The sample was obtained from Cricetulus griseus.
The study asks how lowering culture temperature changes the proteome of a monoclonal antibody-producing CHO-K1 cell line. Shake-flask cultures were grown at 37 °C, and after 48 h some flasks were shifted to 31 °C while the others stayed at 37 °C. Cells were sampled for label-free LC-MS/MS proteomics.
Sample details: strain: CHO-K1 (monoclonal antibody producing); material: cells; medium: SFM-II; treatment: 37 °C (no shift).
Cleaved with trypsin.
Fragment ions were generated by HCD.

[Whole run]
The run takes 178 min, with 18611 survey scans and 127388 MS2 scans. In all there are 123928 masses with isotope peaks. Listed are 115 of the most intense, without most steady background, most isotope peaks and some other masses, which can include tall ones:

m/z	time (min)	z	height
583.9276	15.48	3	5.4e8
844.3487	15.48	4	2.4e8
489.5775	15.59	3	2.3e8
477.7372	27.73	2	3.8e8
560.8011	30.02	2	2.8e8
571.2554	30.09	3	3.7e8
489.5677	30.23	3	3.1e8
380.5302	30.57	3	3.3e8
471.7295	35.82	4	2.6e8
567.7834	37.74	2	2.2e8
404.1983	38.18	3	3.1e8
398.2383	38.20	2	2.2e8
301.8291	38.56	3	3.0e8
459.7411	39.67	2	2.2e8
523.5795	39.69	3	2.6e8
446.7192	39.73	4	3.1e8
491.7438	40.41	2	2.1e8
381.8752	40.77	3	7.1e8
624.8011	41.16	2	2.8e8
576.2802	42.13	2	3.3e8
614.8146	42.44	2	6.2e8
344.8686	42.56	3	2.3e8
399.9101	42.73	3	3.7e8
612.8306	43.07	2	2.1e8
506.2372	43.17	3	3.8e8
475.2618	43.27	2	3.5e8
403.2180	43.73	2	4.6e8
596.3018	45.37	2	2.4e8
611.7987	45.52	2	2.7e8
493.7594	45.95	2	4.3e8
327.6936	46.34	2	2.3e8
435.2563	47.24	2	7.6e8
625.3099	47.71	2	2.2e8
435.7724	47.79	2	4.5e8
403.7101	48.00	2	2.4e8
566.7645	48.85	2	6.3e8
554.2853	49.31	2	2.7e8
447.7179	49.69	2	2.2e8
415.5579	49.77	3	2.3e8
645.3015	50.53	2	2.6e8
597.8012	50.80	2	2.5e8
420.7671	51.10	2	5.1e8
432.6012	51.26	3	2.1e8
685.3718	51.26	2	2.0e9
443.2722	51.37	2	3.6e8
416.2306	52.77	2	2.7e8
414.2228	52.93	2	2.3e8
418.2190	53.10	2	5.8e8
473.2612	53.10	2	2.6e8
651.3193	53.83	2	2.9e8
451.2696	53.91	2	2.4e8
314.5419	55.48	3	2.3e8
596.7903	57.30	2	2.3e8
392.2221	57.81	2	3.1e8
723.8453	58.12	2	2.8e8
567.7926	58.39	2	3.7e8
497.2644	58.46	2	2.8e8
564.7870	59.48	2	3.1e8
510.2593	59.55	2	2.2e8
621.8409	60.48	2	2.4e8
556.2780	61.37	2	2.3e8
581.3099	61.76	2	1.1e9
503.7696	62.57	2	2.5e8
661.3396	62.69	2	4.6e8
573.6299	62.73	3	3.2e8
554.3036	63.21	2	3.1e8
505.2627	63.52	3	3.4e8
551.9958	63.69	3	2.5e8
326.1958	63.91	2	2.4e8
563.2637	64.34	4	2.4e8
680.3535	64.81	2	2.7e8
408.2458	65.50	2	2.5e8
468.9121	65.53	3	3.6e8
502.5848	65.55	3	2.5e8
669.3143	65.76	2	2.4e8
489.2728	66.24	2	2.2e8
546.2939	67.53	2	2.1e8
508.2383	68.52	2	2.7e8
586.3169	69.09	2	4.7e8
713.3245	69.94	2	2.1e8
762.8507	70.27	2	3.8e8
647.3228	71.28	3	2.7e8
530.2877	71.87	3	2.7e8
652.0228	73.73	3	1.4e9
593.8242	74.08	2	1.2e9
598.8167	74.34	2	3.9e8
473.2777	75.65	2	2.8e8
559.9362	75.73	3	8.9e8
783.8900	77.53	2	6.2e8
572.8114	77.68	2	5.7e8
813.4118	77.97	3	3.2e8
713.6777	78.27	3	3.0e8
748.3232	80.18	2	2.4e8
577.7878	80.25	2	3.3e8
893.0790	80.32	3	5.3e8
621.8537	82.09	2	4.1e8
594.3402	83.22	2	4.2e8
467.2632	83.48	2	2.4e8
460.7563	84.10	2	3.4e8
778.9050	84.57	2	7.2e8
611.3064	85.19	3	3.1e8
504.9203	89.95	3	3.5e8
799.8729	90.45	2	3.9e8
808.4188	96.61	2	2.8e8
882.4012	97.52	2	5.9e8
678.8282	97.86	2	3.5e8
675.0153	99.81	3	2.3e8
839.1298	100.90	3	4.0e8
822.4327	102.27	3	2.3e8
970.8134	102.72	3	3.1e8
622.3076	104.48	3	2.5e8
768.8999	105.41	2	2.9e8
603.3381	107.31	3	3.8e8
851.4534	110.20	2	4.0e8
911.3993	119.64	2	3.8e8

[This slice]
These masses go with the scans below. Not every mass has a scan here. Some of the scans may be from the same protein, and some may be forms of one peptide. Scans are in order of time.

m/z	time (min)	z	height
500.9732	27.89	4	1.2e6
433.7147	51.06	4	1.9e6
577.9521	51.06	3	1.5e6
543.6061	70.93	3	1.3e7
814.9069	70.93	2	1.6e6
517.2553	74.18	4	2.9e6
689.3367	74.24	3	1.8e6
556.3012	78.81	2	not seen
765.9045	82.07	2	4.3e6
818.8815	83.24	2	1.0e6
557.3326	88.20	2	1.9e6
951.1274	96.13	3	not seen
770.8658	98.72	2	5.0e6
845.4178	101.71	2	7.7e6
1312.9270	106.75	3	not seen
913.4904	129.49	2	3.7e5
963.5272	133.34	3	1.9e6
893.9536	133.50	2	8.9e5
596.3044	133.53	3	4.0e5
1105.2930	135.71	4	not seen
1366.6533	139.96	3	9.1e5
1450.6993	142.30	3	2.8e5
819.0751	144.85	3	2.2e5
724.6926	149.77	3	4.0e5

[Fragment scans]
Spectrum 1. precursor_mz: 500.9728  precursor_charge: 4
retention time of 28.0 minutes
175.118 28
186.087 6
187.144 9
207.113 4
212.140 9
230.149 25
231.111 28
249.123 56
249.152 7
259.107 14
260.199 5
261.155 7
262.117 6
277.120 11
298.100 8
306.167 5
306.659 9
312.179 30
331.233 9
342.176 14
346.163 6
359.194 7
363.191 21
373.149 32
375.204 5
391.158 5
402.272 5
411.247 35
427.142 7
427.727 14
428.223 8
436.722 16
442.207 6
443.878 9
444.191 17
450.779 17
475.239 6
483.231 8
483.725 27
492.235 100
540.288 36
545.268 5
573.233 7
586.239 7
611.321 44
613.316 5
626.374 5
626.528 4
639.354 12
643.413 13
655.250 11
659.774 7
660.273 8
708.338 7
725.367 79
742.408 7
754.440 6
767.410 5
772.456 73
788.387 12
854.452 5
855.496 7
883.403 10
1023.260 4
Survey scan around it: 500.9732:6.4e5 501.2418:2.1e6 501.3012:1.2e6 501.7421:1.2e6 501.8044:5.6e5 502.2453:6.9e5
Best hit: HC(cam)ELDQEKYDAHDNVK (confidence 0.90)
Source protein: Rab-like protein 2B isoform X4 (Rabl2b, A0A9J7K418)
What each peak is:
- b2, 298.100
- y5++, 306.659
- y6++, 342.176
- b3, 427.142
- y9++, 545.268
- b5, 655.250
- b10++, 659.774
- b10++ iso1, 660.273
Likely interfering peptide: TKEQLAALK (2+, m/z 501.30): b2 230.149, y2 260.199, y3 331.233, b3 359.194, y4 402.272, y6 643.413, b7 742.408, y7 772.456, b8 855.496

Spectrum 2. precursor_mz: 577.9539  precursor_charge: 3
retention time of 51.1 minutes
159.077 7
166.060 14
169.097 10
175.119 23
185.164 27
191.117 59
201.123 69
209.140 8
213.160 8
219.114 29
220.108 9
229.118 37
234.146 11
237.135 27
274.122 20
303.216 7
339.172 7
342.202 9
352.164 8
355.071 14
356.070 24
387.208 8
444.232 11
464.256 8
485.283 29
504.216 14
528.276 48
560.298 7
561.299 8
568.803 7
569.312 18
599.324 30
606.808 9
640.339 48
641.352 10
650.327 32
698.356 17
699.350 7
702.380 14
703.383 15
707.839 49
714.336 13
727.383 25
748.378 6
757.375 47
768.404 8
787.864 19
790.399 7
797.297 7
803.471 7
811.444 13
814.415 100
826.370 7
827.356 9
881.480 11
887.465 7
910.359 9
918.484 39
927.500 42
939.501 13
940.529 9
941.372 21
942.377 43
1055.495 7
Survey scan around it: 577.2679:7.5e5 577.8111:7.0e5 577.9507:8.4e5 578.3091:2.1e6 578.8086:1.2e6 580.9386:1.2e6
Best hit: AFVDSC(cam)LQLHEEKR (confidence 0.99)
Source protein: Long-chain specific acyl-CoA dehydrogenase, mitochondrial (Acadl, A0A061IJV6)
What each peak is:
- y1, 175.119
- a2, 191.117
- b2, 219.114
- y2, 303.216
- y4, 561.299
- y9++, 606.808
- y10++, 650.327
- y5, 698.356
- y11++, 707.839
- y12-H2O++, 748.378
- y12++, 757.375
- y6, 811.444
- y7, 939.501
Likely interfering peptide: DIISQNPNVR (2+, m/z 578.31): b2 229.118, b3 342.202, y4 485.283, y5 599.324, y6 727.383, y7 814.415, y8 927.500

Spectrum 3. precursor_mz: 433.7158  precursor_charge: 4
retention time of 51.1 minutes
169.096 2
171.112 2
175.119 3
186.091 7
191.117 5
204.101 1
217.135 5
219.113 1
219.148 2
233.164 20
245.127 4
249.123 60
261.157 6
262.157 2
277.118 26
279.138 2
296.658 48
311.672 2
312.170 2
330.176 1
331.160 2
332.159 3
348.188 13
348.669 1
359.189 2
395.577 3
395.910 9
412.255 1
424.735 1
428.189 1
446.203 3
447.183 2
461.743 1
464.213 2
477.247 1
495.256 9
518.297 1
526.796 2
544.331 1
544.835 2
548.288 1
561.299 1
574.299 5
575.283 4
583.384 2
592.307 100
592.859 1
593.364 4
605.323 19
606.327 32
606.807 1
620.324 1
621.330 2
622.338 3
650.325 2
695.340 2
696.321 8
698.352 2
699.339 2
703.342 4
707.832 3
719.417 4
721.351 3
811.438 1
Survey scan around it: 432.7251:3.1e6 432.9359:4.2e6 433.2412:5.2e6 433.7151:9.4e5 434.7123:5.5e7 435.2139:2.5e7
Same neutral mass as scan 2, at another charge and at about the same time. Recurring here: that scan's b2, y1, y4, y5, y6, y9++, y10++ and y11++.
Best hit: AFVDSC(cam)LQLHEEKR (confidence 0.90)
Source protein: Long-chain specific acyl-CoA dehydrogenase, mitochondrial (Acadl, A0A061IJV6)
What each peak is:
- y1, 175.119
- a2, 191.117
- b2, 219.113
- y7-NH3++, 461.743
- y8++, 526.796
- y4, 561.299
- y9++, 606.807
- y10++, 650.325
- y5, 698.352
- y11-NH3++, 699.339
- y11++, 707.832
- y6, 811.438
Likely interfering peptide: FEPFSNK (2+, m/z 434.71): b2 277.118, y3 348.188, y4 495.256, y5 592.307, y6 721.351

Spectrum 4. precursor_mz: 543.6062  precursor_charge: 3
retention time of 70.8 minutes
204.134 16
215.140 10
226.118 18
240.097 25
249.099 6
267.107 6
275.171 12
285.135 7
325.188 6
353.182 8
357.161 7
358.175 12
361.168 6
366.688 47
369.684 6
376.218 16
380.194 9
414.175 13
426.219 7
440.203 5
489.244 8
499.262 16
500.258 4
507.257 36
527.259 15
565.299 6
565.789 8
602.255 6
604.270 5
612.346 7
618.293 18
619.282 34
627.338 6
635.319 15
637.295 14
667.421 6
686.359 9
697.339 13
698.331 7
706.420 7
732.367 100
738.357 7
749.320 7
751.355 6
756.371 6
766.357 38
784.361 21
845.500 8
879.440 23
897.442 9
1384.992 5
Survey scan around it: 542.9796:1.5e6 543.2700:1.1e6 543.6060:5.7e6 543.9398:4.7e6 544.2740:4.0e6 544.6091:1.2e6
Best hit: EQIEHFIPQMTAGK (confidence 0.99)
Source protein: Long-chain specific acyl-CoA dehydrogenase, mitochondrial (Acadl, A0A061IJV6)
What each peak is:
- y2, 204.134
- internal PQ, 226.118
- b2-H2O, 240.097
- internal EH-H2O, 249.099
- internal EH, 267.107
- y3, 275.171
- internal HF, 285.135
- b3-H2O, 353.182
- internal PQM, 357.161
- y7-NH3++, 358.175
- y7++, 366.688
- y4, 376.218
- internal IEH, 380.194
- internal EHF, 414.175
- y5-H2O, 489.244
- y5, 507.257
- internal IEHF, 527.259
- y10++, 565.299
- y6-NH3, 618.293
- b5-H2O, 619.282
- y6, 635.319
- b5, 637.295
- y12++, 686.359
- y7, 732.367
- a6, 756.371
- b6-H2O, 766.357
- b6, 784.361
- b7-H2O, 879.440
- b7, 897.442

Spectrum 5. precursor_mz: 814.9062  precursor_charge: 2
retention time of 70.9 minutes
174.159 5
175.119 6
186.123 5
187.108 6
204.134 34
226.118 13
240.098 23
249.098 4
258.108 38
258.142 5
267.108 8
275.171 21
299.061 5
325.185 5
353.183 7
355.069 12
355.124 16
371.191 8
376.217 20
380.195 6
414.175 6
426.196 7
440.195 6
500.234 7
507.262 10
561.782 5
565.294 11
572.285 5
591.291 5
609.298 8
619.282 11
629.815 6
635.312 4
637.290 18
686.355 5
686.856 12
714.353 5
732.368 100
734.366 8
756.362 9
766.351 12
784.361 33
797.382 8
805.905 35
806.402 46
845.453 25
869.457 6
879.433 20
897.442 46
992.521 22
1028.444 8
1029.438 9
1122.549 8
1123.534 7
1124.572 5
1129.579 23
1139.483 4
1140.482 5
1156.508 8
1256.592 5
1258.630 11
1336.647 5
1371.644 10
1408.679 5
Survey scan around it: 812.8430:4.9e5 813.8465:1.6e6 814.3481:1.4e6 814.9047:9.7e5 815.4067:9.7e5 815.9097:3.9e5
Same neutral mass as scan 4, in a different charge state and at about the same time. Recurring here: that scan's y2, y3, y4, y5, y6, y7, y10++ and y12++.
Best hit: EQIEHFIPQMTAGK (confidence 0.99)
Source protein: Long-chain specific acyl-CoA dehydrogenase, mitochondrial (Acadl, A0A061IJV6)
What each peak is:
- y2-H2O, 186.123
- y2-NH3, 187.108
- y2, 204.134
- internal PQ, 226.118
- b2-H2O, 240.098
- internal EH-H2O, 249.098
- b2, 258.108
- y3-NH3, 258.142
- internal EH, 267.108
- y3, 275.171
- b3-H2O, 353.183
- b3, 371.191
- y4, 376.217
- internal IEH, 380.195
- internal EHF, 414.175
- b4, 500.234
- y5, 507.262
- b9++, 561.782
- y10++, 565.294
- a5, 609.298
- b5-H2O, 619.282
- y11++, 629.815
- y6, 635.312
- b5, 637.290
- y12++, 686.355
- y7-H2O, 714.353
- y7, 732.368
- a6, 756.362
- b6-H2O, 766.351
- b6, 784.361
- prec-H2O++, 805.905
- prec-NH3++, 806.402
- y8, 845.453
- b7-H2O, 879.433
- b7, 897.442
- y9, 992.521
- b9, 1122.549
- y10, 1129.579
- y11, 1258.630

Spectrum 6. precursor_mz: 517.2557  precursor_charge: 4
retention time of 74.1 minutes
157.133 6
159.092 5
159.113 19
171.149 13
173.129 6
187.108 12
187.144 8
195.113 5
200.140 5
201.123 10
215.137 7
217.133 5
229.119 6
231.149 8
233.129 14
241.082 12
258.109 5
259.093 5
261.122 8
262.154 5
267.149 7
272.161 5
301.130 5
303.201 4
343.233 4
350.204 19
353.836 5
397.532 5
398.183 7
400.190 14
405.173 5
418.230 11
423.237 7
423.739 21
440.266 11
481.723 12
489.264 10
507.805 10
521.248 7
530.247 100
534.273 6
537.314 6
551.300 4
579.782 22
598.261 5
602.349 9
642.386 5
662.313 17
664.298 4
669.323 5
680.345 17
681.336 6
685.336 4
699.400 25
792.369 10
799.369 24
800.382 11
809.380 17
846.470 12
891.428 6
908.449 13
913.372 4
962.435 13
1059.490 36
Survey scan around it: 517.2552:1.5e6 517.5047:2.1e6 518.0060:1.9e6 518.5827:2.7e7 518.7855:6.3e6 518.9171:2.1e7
Best hit: KFFQEEVVPYHAEWEK (confidence 0.99)
Source protein: Long-chain specific acyl-CoA dehydrogenase, mitochondrial (Acadl, A0A061IJV6)
What each peak is:
- imm W, 159.092
- internal EV-CO, 201.123
- internal EV, 229.119
- internal PY-CO, 233.129
- internal EE-H2O, 241.082
- internal QE, 258.109
- internal EE, 259.093
- internal PY, 261.122
- b4-H2O++, 267.149
- internal YH, 301.130
- y8+++, 353.836
- internal PYH, 398.183
- y6++, 400.190
- b3, 423.237
- y7++, 481.723
- y8-H2O++, 521.248
- y8++, 530.247
- b4-NH3, 534.273
- b4, 551.300
- y9++, 579.782
- internal PYHAE, 598.261
- y5, 662.313
- b5, 680.345
- y6, 799.369
- b6, 809.380
- b7-NH3, 891.428
- b7, 908.449
- y7, 962.435
- y8, 1059.490

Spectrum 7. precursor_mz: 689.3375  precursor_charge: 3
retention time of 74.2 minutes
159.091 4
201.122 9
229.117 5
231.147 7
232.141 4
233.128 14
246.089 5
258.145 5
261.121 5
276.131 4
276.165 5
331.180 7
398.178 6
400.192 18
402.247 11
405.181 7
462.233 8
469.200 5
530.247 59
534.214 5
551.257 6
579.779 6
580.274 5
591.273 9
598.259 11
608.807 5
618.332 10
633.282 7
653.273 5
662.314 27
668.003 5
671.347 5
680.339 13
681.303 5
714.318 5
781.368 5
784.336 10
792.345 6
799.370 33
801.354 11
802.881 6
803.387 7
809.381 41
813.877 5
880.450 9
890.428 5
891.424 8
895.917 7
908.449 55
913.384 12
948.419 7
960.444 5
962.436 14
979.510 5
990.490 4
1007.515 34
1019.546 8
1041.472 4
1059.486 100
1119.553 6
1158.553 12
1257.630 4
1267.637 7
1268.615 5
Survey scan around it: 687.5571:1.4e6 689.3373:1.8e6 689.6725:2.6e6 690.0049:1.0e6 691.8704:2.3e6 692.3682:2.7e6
Same neutral mass as scan 6, at another charge and at about the same time. The peaks in common include scan 6's b7, y5, y6, y6++, y7, y8, y8++ and y9++.
Best hit: KFFQEEVVPYHAEWEK (confidence 0.99)
Source protein: Long-chain specific acyl-CoA dehydrogenase, mitochondrial (Acadl, A0A061IJV6)
What each peak is:
- imm W, 159.091
- internal EV-CO, 201.122
- internal EV, 229.117
- internal PY-CO, 233.128
- y2-H2O, 258.145
- internal PY, 261.121
- internal FQ, 276.131
- y6++, 400.192
- y3, 462.233
- y8++, 530.247
- internal FQEE, 534.214
- y9++, 579.779
- y4, 591.273
- internal PYHAE, 598.259
- y5, 662.314
- b5, 680.339
- y6-H2O, 781.368
- internal PYHAEW, 784.336
- b6-NH3, 792.345
- y6, 799.370
- b13++, 802.881
- b13++ iso1, 803.387
- b6, 809.381
- y13-NH3++, 813.877
- a7, 880.450
- b7-H2O, 890.428
- b7-NH3, 891.424
- b14++, 895.917
- b7, 908.449
- b15++, 960.444
- y7, 962.436
- b8-NH3, 990.490
- b8, 1007.515
- y8-H2O, 1041.472
- y8, 1059.486
- y9, 1158.553
- y10, 1257.630
- b10, 1267.637

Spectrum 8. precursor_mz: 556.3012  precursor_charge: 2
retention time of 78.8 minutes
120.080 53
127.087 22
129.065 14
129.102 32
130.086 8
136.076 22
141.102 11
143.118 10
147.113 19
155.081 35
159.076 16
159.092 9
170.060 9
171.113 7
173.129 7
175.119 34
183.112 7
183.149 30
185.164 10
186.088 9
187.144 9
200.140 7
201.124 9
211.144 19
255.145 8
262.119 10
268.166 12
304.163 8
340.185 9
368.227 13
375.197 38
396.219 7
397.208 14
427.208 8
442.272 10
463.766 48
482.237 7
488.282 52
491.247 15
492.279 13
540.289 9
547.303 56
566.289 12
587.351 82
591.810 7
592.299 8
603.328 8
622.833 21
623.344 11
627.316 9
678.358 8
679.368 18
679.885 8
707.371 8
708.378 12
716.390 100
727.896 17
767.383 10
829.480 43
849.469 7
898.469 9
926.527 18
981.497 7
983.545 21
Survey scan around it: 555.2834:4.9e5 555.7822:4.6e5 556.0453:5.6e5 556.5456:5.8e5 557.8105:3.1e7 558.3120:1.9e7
Best hit: GAGPLEVLAER (confidence 0.90)
Source protein: [F-actin]-monooxygenase MICAL1 (Mical1, A0A9J7JDS3)
What each peak is:
- internal GP-CO, 127.087
- b2, 129.065
- internal GP, 155.081
- y1, 175.119
- internal PL-CO, 183.149
- b3, 186.088
- internal PL, 211.144
- internal GPL, 268.166
- y2, 304.163
- internal PLE, 340.185
- a5, 368.227
- y3, 375.197
- b5, 396.219
- internal GPLE, 397.208
- y8++, 463.766
- y4, 488.282
- y9++, 492.279
- prec-H2O++, 547.303
- y5, 587.351
- y6, 716.390
- y7, 829.480
- y8, 926.527
- y9, 983.545

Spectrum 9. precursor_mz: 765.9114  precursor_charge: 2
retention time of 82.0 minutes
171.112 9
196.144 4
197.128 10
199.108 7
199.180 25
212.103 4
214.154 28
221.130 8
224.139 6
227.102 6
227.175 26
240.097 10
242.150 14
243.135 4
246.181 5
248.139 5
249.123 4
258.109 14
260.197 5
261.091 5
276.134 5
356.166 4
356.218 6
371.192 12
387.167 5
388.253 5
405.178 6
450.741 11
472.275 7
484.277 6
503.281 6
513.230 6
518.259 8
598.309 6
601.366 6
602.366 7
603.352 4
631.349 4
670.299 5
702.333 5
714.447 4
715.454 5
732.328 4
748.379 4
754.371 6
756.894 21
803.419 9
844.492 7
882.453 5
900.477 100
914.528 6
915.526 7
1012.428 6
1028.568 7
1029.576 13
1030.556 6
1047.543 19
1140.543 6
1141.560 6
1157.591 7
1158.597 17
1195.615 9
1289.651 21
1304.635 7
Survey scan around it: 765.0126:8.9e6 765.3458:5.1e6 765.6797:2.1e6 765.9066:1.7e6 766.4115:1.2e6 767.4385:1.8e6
Best hit: ILEQFPGGSVDLQK (confidence 0.99)
Source protein: Ethylmalonyl-CoA decarboxylase (Echdc1, A0A9J7JDF5)
What each peak is:
- a2, 199.180
- internal PGG, 212.103
- b2, 227.175
- internal EQ-H2O, 240.097
- internal LE, 243.135
- internal QF-CO, 248.139
- internal EQ, 258.109
- internal QF, 276.134
- b3, 356.218
- internal LEQ, 371.192
- internal EQF-H2O, 387.167
- y3, 388.253
- internal EQF, 405.178
- y9++, 450.741
- b4, 484.277
- y4, 503.281
- internal PGGSVD, 513.230
- internal LEQF, 518.259
- a5, 603.352
- b5, 631.349
- prec-H2O++, 756.894
- y8, 803.419
- y9-H2O, 882.453
- y9, 900.477
- y10, 1047.543
- y11-H2O, 1157.591
- y12, 1304.635
Likely interfering peptide: QIMENAEINNIIK (2+, m/z 765.40): b2 242.150, y2 260.197, y5 601.366, y6 714.447, y8 914.528, y9 1028.568

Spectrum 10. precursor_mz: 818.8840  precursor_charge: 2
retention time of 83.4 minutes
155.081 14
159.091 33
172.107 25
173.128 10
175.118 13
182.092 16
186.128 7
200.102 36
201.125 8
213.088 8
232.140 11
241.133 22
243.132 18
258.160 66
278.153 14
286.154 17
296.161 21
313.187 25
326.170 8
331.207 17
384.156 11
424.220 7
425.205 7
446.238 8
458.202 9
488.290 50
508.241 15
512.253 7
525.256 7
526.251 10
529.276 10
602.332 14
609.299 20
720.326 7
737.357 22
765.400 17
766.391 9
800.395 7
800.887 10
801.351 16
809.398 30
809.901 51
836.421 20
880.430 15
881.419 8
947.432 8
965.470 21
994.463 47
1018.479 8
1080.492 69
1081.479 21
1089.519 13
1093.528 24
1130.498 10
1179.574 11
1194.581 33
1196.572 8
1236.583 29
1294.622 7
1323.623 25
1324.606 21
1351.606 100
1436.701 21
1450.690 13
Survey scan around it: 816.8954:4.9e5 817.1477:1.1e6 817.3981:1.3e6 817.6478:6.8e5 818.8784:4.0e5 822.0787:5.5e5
Best hit: WVDGVDEVQYDVGR (confidence 0.99)
Source protein: Syntaxin-16 (Stx16, G3GWU0)
What each peak is:
- imm W, 159.091
- y1, 175.118
- y2, 232.140
- a2, 258.160
- b2, 286.154
- y3, 331.207
- y4, 446.238
- b4, 458.202
- y5, 609.299
- y6-NH3, 720.326
- y6, 737.357
- b7, 801.351
- y7, 836.421
- y8, 965.470
- y9, 1080.492
- y10, 1179.574
- y11, 1236.583
- y12, 1351.606
- y13, 1450.690

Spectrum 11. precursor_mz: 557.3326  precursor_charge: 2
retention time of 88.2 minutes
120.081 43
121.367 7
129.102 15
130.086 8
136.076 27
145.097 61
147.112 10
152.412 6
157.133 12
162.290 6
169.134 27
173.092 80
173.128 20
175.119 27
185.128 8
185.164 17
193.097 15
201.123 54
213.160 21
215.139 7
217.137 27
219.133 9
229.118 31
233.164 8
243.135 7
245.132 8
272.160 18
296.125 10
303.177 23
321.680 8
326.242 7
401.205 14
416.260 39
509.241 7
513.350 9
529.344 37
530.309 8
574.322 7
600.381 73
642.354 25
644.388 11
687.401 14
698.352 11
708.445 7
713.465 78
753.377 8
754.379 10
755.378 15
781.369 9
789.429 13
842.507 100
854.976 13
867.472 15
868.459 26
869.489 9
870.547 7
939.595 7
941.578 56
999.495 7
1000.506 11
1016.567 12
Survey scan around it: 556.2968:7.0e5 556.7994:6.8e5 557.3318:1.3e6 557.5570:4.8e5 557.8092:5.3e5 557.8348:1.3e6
Best hit: TAVELALLGAR (confidence 0.99)
Source protein: [F-actin]-monooxygenase MICAL1 (Mical1, A0A9J7JDS3)
What each peak is:
- a2, 145.097
- internal LA-CO, 157.133
- b2, 173.092
- y1, 175.119
- internal LA, 185.128
- internal VE-CO, 201.123
- internal EL-CO, 215.139
- internal VE, 229.118
- internal EL, 243.135
- b3, 272.160
- y3, 303.177
- b4, 401.205
- y4, 416.260
- y5, 529.344
- y6, 600.381
- y7, 713.465
- y8, 842.507
- y9, 941.578

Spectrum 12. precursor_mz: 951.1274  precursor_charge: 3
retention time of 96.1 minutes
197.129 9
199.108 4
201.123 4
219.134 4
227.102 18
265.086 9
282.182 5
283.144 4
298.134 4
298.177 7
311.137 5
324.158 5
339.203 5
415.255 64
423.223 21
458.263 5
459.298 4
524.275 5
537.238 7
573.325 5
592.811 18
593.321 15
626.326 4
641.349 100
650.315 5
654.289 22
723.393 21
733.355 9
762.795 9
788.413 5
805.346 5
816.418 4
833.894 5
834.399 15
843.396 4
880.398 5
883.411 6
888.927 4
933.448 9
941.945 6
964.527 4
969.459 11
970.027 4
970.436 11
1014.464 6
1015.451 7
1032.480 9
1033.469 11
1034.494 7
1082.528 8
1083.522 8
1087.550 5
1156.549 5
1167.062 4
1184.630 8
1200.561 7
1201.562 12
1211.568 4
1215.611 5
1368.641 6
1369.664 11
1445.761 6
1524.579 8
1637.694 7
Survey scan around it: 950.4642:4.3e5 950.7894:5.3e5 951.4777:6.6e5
Best hit: LSESEHYSVPAPALGTQLSLDPC(cam)SYK selected as M+2 (confidence 0.65) / another sequence or form (confidence 0.35)
Source protein: Oncostatin-M-specific receptor subunit beta (Osmr, A0A9J7JFG1), if the peptide is right
What each peak is:
- y3++, 199.108
- b2, 201.123
- y5, 654.289
- y15-H2O++, 816.418
- b9-H2O, 1014.464
- b9, 1032.480
- y9, 1082.528
- y9 iso1, 1083.522
- b11, 1200.561
- b11 iso1, 1201.562
- b13, 1368.641

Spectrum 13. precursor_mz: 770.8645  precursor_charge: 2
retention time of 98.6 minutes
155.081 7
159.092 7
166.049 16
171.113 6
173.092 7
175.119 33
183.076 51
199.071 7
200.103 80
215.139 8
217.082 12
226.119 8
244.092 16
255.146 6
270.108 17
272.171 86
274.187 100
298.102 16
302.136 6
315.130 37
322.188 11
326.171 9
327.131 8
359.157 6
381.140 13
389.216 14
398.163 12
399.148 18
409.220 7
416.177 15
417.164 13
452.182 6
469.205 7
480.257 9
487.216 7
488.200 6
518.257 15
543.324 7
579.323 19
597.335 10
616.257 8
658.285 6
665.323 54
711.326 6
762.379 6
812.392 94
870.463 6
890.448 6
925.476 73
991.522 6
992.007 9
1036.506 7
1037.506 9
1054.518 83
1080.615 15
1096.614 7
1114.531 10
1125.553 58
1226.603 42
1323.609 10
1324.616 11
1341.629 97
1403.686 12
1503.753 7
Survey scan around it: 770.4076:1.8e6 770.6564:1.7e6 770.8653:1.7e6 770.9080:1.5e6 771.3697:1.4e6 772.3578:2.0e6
Best hit: AQDTAELFFEDVR (confidence 0.99)
Source protein: Long-chain specific acyl-CoA dehydrogenase, mitochondrial (Acadl, A0A061IJV6)
What each peak is:
- internal TA-H2O, 155.081
- internal TA, 173.092
- y1, 175.119
- b2-NH3, 183.076
- internal DT-H2O, 199.071
- b2, 200.103
- internal DT, 217.082
- internal QD, 244.092
- y2, 274.187
- b3-NH3, 298.102
- internal TAE, 302.136
- b3, 315.130
- y3, 389.216
- b4-H2O, 398.163
- b4-NH3, 399.148
- b4, 416.177
- internal DTAE, 417.164
- b5-H2O, 469.205
- b5, 487.216
- y4, 518.257
- b6, 616.257
- y5, 665.323
- b7-H2O, 711.326
- y6, 812.392
- y7, 925.476
- y8-H2O, 1036.506
- y8-H2O iso1, 1037.506
- y8, 1054.518
- y9, 1125.553
- y10, 1226.603
- y11-H2O, 1323.609
- y11-H2O iso1, 1324.616
- y11, 1341.629

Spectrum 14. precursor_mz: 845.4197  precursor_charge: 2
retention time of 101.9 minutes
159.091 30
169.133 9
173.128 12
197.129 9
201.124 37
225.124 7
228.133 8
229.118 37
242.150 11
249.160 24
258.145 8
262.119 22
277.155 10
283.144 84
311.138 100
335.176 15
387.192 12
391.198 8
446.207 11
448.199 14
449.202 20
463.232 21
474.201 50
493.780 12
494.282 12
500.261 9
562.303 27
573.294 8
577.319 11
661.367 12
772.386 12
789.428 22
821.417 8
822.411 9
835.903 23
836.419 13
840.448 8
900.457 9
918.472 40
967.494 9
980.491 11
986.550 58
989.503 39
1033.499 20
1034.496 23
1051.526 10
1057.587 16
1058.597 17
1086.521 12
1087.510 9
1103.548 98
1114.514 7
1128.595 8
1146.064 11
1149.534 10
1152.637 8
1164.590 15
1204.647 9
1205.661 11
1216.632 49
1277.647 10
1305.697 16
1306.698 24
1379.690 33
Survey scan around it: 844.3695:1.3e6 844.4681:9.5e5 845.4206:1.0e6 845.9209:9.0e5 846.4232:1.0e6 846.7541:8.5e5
Best hit: YFYINAEQVVQGMK (confidence 0.99)
Source protein: Thioredoxin domain-containing protein 12 (Txndc12, A0A8C2QLA1)
What each peak is:
- internal IN, 228.133
- internal YI-CO, 249.160
- internal YI, 277.155
- a2, 283.144
- b2, 311.138
- y3, 335.176
- internal YIN, 391.198
- a3, 446.207
- y4, 463.232
- b3, 474.201
- y5, 562.303
- y6, 661.367
- y7, 789.428
- prec-H2O++, 836.419
- y8-H2O, 900.457
- y8, 918.472
- y9, 989.503
- y10-NH3, 1086.521
- y10, 1103.548
- y11, 1216.632
- y12, 1379.690
Likely interfering peptide: VETGVLKPGM(ox)VVTFAPVNVTTEVK (3+, m/z 844.46): b2 229.118, y5 577.319, y9 986.550, y10 1057.587, y11 1204.647, y12 1305.697

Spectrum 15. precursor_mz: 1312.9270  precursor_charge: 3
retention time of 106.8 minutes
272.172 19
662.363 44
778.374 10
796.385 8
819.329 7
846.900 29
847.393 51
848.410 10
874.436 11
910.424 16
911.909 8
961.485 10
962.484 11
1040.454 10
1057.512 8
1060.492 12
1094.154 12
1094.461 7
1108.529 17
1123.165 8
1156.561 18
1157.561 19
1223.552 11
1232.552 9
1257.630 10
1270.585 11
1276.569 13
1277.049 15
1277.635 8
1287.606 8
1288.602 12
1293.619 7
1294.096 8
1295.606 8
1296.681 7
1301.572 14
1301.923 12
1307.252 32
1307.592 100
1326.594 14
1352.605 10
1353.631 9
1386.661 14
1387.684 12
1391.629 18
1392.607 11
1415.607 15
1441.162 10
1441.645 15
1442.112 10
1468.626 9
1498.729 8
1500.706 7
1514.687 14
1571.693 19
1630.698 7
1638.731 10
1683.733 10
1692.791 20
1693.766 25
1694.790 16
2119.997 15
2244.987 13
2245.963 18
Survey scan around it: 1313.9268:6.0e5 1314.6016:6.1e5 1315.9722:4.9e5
Best hit: EISELSHNFVMVNLEDEEEPKDEDFSPDGGYIPR (confidence 0.90)
Source protein: Thioredoxin domain-containing protein 12 (Txndc12, A0A8C2QLA1)
What each peak is:
- y2, 272.172
- y6, 662.363
- b7-H2O, 778.374
- b7, 796.385
- y15++, 846.900
- y8, 874.436
- b8, 910.424
- y9, 961.485
- y9 iso1, 962.484
- y18++, 1040.454
- b9, 1057.512
- y10, 1108.529
- b10, 1156.561
- b10 iso1, 1157.561
- y11, 1223.552
- b11-NH3, 1270.585
- b11, 1287.606
- b11 iso1, 1288.602
- prec-NH3+++, 1307.252
- prec-NH3+++ iso1, 1307.592
- y12, 1352.605
- b12, 1386.661
- b13, 1500.706
- b27-H2O++, 1571.693
- y28-H2O++, 1630.698
- y15, 1692.791
- b19, 2244.987

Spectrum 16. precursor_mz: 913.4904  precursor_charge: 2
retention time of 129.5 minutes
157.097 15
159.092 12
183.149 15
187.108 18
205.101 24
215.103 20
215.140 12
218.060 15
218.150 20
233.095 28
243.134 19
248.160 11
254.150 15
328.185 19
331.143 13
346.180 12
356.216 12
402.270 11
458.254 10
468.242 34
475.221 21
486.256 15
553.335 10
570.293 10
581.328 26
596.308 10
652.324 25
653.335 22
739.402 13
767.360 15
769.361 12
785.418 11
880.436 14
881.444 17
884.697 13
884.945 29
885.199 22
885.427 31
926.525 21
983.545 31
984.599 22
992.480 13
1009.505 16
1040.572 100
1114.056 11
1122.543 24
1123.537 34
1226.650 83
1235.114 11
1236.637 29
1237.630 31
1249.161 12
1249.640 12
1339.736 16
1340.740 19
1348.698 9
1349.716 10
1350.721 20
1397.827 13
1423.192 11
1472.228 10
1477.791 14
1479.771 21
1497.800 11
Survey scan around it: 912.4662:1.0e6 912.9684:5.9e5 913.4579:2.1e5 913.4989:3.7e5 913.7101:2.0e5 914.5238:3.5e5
Best hit: DVLGTLWGGPANLEAIAK selected as M+1 (confidence 0.99)
Source protein: Ethylmalonyl-CoA decarboxylase (Echdc1, A0A9J7JDF5)
What each peak is:
- imm W, 159.092
- a2, 187.108
- b2, 215.103
- y2, 218.150
- b3, 328.185
- y4, 402.270
- b5-H2O, 468.242
- b5, 486.256
- b6-H2O, 581.328
- b7, 785.418
- b9-H2O, 881.444
- y9, 926.525
- y10, 983.545
- y11, 1040.572
- y12, 1226.650
- y13, 1339.736
- y13 iso1, 1340.740
- y15, 1497.800

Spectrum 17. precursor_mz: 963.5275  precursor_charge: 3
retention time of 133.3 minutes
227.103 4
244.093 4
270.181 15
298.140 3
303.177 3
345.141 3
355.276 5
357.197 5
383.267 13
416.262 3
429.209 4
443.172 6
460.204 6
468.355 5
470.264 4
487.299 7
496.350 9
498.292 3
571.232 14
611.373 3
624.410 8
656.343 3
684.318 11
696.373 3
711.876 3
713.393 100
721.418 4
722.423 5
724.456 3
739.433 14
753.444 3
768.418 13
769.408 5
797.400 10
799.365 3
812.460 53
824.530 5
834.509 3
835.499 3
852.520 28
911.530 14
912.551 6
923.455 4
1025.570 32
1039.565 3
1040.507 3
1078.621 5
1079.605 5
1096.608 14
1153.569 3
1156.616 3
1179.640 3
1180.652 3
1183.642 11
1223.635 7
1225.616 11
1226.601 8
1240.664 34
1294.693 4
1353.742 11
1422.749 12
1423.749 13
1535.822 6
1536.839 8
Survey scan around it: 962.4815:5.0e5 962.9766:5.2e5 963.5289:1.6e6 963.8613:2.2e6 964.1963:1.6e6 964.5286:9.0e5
Best hit: LGVLLQDLPETDQLLGSANVVPEALQR (confidence 0.99)
Source protein: [F-actin]-monooxygenase MICAL1 (Mical1, A0A9J7JDS3)
What each peak is:
- internal PE, 227.103
- internal QD, 244.093
- b3, 270.181
- internal PEA, 298.140
- y2, 303.177
- internal TDQ, 345.141
- y6++, 357.197
- b4, 383.267
- y3, 416.262
- a5, 468.355
- internal LLQD, 470.264
- y4, 487.299
- b5, 496.350
- internal PETDQ, 571.232
- b6, 624.410
- internal PETDQL, 684.318
- y6-NH3, 696.373
- y6, 713.393
- b7-H2O, 721.418
- b7, 739.433
- y7, 812.460
- b8-H2O, 834.509
- b8-NH3, 835.499
- b8, 852.520
- y8, 911.530
- y9, 1025.570
- b10, 1078.621
- y10, 1096.608
- y11, 1183.642
- y12-NH3, 1223.635
- y12, 1240.664
- b12, 1294.693
- y13, 1353.742
- b13, 1422.749
- b13 iso1, 1423.749
- b14, 1535.822
- b14 iso1, 1536.839

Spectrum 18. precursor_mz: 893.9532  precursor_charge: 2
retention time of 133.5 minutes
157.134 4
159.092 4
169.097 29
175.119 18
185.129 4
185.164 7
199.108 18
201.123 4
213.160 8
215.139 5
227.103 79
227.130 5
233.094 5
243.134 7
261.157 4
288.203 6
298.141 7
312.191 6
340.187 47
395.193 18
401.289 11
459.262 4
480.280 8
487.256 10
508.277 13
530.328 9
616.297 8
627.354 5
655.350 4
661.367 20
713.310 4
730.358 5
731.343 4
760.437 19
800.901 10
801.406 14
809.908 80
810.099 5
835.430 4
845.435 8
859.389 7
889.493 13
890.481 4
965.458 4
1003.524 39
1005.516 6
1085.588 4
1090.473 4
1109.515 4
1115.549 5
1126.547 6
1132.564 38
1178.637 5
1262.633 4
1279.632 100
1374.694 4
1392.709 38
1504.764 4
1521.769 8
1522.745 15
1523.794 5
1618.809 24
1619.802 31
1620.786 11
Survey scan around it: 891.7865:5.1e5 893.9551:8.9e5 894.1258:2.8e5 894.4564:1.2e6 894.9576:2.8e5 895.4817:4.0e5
Best hit: PAPEIFENEVMELLR (confidence 0.99)
Source protein: Succinate dehydrogenase assembly factor 2, mitochondrial (Sdhaf2, A0A8C2MKQ9)
What each peak is:
- b2, 169.097
- y1, 175.119
- internal PE-CO, 199.108
- internal EI-CO, 215.139
- internal PE, 227.103
- internal EI, 243.134
- internal IF, 261.157
- y2, 288.203
- internal APE, 298.141
- internal PEI, 340.187
- b4, 395.193
- y3, 401.289
- a5, 480.280
- internal PEIF, 487.256
- b5, 508.277
- y4, 530.328
- internal PEIFE, 616.297
- a6, 627.354
- b6, 655.350
- y5, 661.367
- y6, 760.437
- y13-H2O++, 800.901
- y13-NH3++, 801.406
- y13++, 809.908
- y14++, 845.435
- y8, 1003.524
- b10-NH3, 1109.515
- y9-NH3, 1115.549
- b10, 1126.547
- y9, 1132.564
- y10, 1279.632
- y11-H2O, 1374.694
- y11, 1392.709
- y12, 1521.769
- y13, 1618.809
- y13 iso1, 1619.802

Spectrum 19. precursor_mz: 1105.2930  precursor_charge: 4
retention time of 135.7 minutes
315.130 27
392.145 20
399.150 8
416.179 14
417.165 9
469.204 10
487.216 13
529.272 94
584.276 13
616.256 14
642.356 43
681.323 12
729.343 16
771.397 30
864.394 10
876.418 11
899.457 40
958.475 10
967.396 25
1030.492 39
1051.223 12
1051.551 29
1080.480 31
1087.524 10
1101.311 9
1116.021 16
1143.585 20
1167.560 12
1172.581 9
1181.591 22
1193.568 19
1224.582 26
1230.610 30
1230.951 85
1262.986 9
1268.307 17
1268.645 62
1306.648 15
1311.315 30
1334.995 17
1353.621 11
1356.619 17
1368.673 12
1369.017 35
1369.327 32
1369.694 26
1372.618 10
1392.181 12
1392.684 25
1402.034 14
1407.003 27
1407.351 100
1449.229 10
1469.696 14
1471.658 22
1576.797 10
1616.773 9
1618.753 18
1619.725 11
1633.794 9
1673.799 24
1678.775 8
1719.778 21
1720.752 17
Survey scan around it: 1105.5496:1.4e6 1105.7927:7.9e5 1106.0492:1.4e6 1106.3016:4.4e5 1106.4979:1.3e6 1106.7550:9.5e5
Against scan 13, the neutral mass is about 2877.43 Da heavier. Shared peaks include scan 13's b3, b4, b5 and b6.
Best hit: AQDTAELFFEDVRLPASALLGEENKGFYYLMQELPQER (confidence 0.99)
Source protein: Long-chain specific acyl-CoA dehydrogenase, mitochondrial (Acadl, A0A061IJV6)
What each peak is:
- b3, 315.130
- internal FED, 392.145
- b4-NH3, 399.150
- b4, 416.179
- b5-H2O, 469.204
- b5, 487.216
- y4, 529.272
- b6, 616.256
- y5, 642.356
- b7, 729.343
- y6, 771.397
- b8, 876.418
- y7, 899.457
- y15++, 958.475
- y8, 1030.492
- y27+++, 1051.223
- y27+++ iso1, 1051.551
- y17++, 1087.524
- y18++, 1116.021
- y9, 1143.585
- y19++, 1172.581
- y30+++, 1181.591
- y31+++, 1230.610
- y31+++ iso1, 1230.951
- y32+++, 1268.307
- y32+++ iso1, 1268.645
- y10, 1306.648
- y33+++, 1311.315
- y34+++, 1334.995
- y35+++, 1368.673
- y35+++ iso1, 1369.017
- y24++, 1392.181
- b26-H2O++, 1392.684
- y36+++, 1407.003
- y11, 1469.696
- y12, 1616.773
- b14-NH3, 1618.753
- y13, 1673.799

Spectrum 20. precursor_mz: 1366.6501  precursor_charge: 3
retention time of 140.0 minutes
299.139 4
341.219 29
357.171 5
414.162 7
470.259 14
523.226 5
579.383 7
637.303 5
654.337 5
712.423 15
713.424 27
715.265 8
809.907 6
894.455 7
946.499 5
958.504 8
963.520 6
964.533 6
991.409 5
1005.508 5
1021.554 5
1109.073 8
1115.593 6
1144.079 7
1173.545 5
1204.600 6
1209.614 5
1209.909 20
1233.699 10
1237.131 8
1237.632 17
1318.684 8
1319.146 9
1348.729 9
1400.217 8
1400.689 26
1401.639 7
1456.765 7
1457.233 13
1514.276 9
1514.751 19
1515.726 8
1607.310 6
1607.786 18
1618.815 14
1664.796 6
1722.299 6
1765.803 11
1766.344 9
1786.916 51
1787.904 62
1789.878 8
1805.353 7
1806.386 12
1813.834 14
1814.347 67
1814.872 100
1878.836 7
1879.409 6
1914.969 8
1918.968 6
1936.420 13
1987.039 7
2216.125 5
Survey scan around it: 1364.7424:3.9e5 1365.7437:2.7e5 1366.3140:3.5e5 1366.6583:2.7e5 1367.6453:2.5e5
Best hit: LINEPSNDWDIYYWATEAKPAPEIFEN(deam)EVMELLR selected as M+1 (confidence 0.80) / LINEPSN(deam)DWDIYYWATEAKPAPEIFENEVMELLR selected as M+1 (confidence 0.10)
Source protein: Succinate dehydrogenase assembly factor 2, mitochondrial (Sdhaf2, A0A8C2MKQ9)
What each peak is for the leading candidate:
- internal PSN, 299.139
- b3, 341.219
- internal PSND, 414.162
- b4, 470.259
- b6, 654.337
- y15++, 894.455
- y16++, 958.504
- y19++, 1109.073
- y21++, 1237.632
- y22++, 1319.146
- y23++, 1400.689
- y24++, 1457.233
- y25++, 1514.751
- y26++, 1607.786
- y28++, 1722.299
- y29++, 1765.803
- y15, 1787.904
- y30-H2O++, 1805.353
- y30++, 1814.347
- y17, 1987.039

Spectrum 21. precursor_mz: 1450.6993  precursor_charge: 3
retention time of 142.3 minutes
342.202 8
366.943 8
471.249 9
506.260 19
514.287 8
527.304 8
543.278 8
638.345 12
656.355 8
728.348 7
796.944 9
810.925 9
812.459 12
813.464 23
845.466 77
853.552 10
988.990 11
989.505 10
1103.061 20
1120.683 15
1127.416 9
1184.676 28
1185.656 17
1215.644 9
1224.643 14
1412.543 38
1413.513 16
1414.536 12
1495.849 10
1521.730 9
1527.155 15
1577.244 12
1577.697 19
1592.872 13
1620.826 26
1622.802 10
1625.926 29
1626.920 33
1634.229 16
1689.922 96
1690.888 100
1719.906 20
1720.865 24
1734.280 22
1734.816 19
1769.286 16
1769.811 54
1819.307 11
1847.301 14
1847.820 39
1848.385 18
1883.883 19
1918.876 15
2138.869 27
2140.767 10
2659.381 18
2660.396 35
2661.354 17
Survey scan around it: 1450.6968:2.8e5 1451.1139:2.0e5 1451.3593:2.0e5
Best hit: unknown

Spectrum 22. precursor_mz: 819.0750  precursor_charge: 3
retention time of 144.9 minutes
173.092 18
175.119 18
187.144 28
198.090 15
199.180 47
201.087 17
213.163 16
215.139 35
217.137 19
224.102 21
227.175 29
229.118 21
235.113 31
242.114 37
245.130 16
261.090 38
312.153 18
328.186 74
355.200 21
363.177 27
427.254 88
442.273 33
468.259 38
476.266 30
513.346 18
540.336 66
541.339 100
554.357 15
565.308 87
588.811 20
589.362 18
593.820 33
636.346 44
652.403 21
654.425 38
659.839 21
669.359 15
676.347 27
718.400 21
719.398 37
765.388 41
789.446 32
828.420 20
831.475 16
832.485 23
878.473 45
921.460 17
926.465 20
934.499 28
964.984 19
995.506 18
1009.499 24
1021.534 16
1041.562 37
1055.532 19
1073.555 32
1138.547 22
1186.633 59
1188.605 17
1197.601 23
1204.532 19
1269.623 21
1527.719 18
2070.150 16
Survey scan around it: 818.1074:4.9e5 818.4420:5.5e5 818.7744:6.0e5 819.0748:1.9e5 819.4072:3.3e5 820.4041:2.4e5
Best hit: LIGDTPIDTFLMEMLEAPHQLA (confidence 0.99)
Source protein: LOW QUALITY PROTEIN: retinoic acid receptor RXR-beta isoform X2 (Rxrb, A0A9J7HCQ9)
What each peak is:
- a2, 199.180
- b2, 227.175
- internal PHQ, 363.177
- y4, 468.259
- y5, 565.308
- y6, 636.346
- y7, 765.388
- y8, 878.473
- b10-H2O, 1055.532
- b10, 1073.555
- y10, 1138.547
- b11, 1186.633

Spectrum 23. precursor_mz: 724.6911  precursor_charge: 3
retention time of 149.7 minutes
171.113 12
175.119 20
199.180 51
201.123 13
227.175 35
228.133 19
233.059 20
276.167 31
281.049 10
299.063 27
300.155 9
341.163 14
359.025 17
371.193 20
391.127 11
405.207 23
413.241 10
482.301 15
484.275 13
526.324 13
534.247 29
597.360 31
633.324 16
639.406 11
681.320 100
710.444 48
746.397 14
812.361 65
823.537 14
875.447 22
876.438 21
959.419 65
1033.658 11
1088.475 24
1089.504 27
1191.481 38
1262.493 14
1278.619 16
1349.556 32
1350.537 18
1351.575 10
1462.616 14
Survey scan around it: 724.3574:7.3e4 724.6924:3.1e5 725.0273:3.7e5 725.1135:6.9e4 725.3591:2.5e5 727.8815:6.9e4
Best hit: LLIADLAISACEFMFEETR (confidence 0.99)
Source protein: Long-chain specific acyl-CoA dehydrogenase, mitochondrial (Acadl, A0A061IJV6)
What each peak is:
- y1, 175.119
- a2, 199.180
- internal IS, 201.123
- b2, 227.175
- internal CE, 233.059
- y2, 276.167
- internal IAD, 300.155
- y5++, 341.163
- internal ADLA, 371.193
- internal SACE, 391.127
- y3, 405.207
- internal LIAD, 413.241
- b5, 526.324
- y4, 534.247
- b6, 639.406
- y5, 681.320
- b7, 710.444
- y6, 812.361
- b8, 823.537
- y7, 959.419
- y8, 1088.475
- y9, 1191.481
- y10, 1262.493
- y11, 1349.556
- y12, 1462.616

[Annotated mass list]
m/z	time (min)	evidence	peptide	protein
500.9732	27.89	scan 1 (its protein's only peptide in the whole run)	HC(cam)ELDQEKYDAHDNVK	Rabl2b (rests on one peptide)
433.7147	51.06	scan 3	AFVDSC(cam)LQLHEEKR	Acadl
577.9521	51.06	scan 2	AFVDSC(cam)LQLHEEKR	Acadl
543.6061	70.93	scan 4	EQIEHFIPQMTAGK	Acadl
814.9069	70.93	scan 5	EQIEHFIPQMTAGK	Acadl
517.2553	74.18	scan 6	KFFQEEVVPYHAEWEK	Acadl
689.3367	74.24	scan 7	KFFQEEVVPYHAEWEK	Acadl
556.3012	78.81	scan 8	GAGPLEVLAER	Mical1
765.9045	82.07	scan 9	ILEQFPGGSVDLQK	Echdc1
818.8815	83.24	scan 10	WVDGVDEVQYDVGR	Stx16
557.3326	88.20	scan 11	TAVELALLGAR	Mical1
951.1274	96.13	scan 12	LSESEHYSVPAPALGTQLSLDPC(cam)SYK selected as M+2 (uncertain)	Osmr, if the peptide is right
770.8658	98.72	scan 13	AQDTAELFFEDVR	Acadl
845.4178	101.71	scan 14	YFYINAEQVVQGMK	Txndc12
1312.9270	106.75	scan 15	EISELSHNFVMVNLEDEEEPKDEDFSPDGGYIPR	Txndc12
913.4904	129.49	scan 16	DVLGTLWGGPANLEAIAK selected as M+1	Echdc1
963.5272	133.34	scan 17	LGVLLQDLPETDQLLGSANVVPEALQR	Mical1
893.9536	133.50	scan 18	PAPEIFENEVMELLR	Sdhaf2
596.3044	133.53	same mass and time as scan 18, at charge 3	PAPEIFENEVMELLR	Sdhaf2
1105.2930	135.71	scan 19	AQDTAELFFEDVRLPASALLGEENKGFYYLMQELPQER	Acadl
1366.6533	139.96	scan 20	LINEPSNDWDIYYWATEAKPAPEIFEN(deam)EVMELLR selected as M+1 (uncertain)	Sdhaf2
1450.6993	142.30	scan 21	no label	-
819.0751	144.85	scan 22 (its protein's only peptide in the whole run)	LIGDTPIDTFLMEMLEAPHQLA	Rxrb (rests on one peptide)
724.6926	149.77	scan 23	LLIADLAISACEFMFEETR	Acadl

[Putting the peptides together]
- Scans 2, 3, 4, 5, 6, 7, 13, 19 and 23: 6 peptides of Long-chain specific acyl-CoA dehydrogenase, mitochondrial (Acadl, A0A061IJV6). These scans cover residues 66-81, 152-165, 255-311 and 346-359 of its 430 residues.
- Scans 8, 11 and 17: 3 peptides of [F-actin]-monooxygenase MICAL1 (Mical1, A0A9J7JDS3). These scans cover residues 99-109, 306-332 and 426-436 of its 1054 residues.
- Scans 9 and 16: 2 peptides of Ethylmalonyl-CoA decarboxylase (Echdc1, A0A9J7JDF5). These scans cover residues 49-62 and 287-304 of its 310 residues.
- Scans 14 and 15: 2 peptides of Thioredoxin domain-containing protein 12 (Txndc12, A0A8C2QLA1). These scans cover residues 79-112 and 137-150 of its 170 residues.
- Scans 18 and 20: 2 peptides of Succinate dehydrogenase assembly factor 2, mitochondrial (Sdhaf2, A0A8C2MKQ9). These scans cover residues 106-139 of its 164 residues.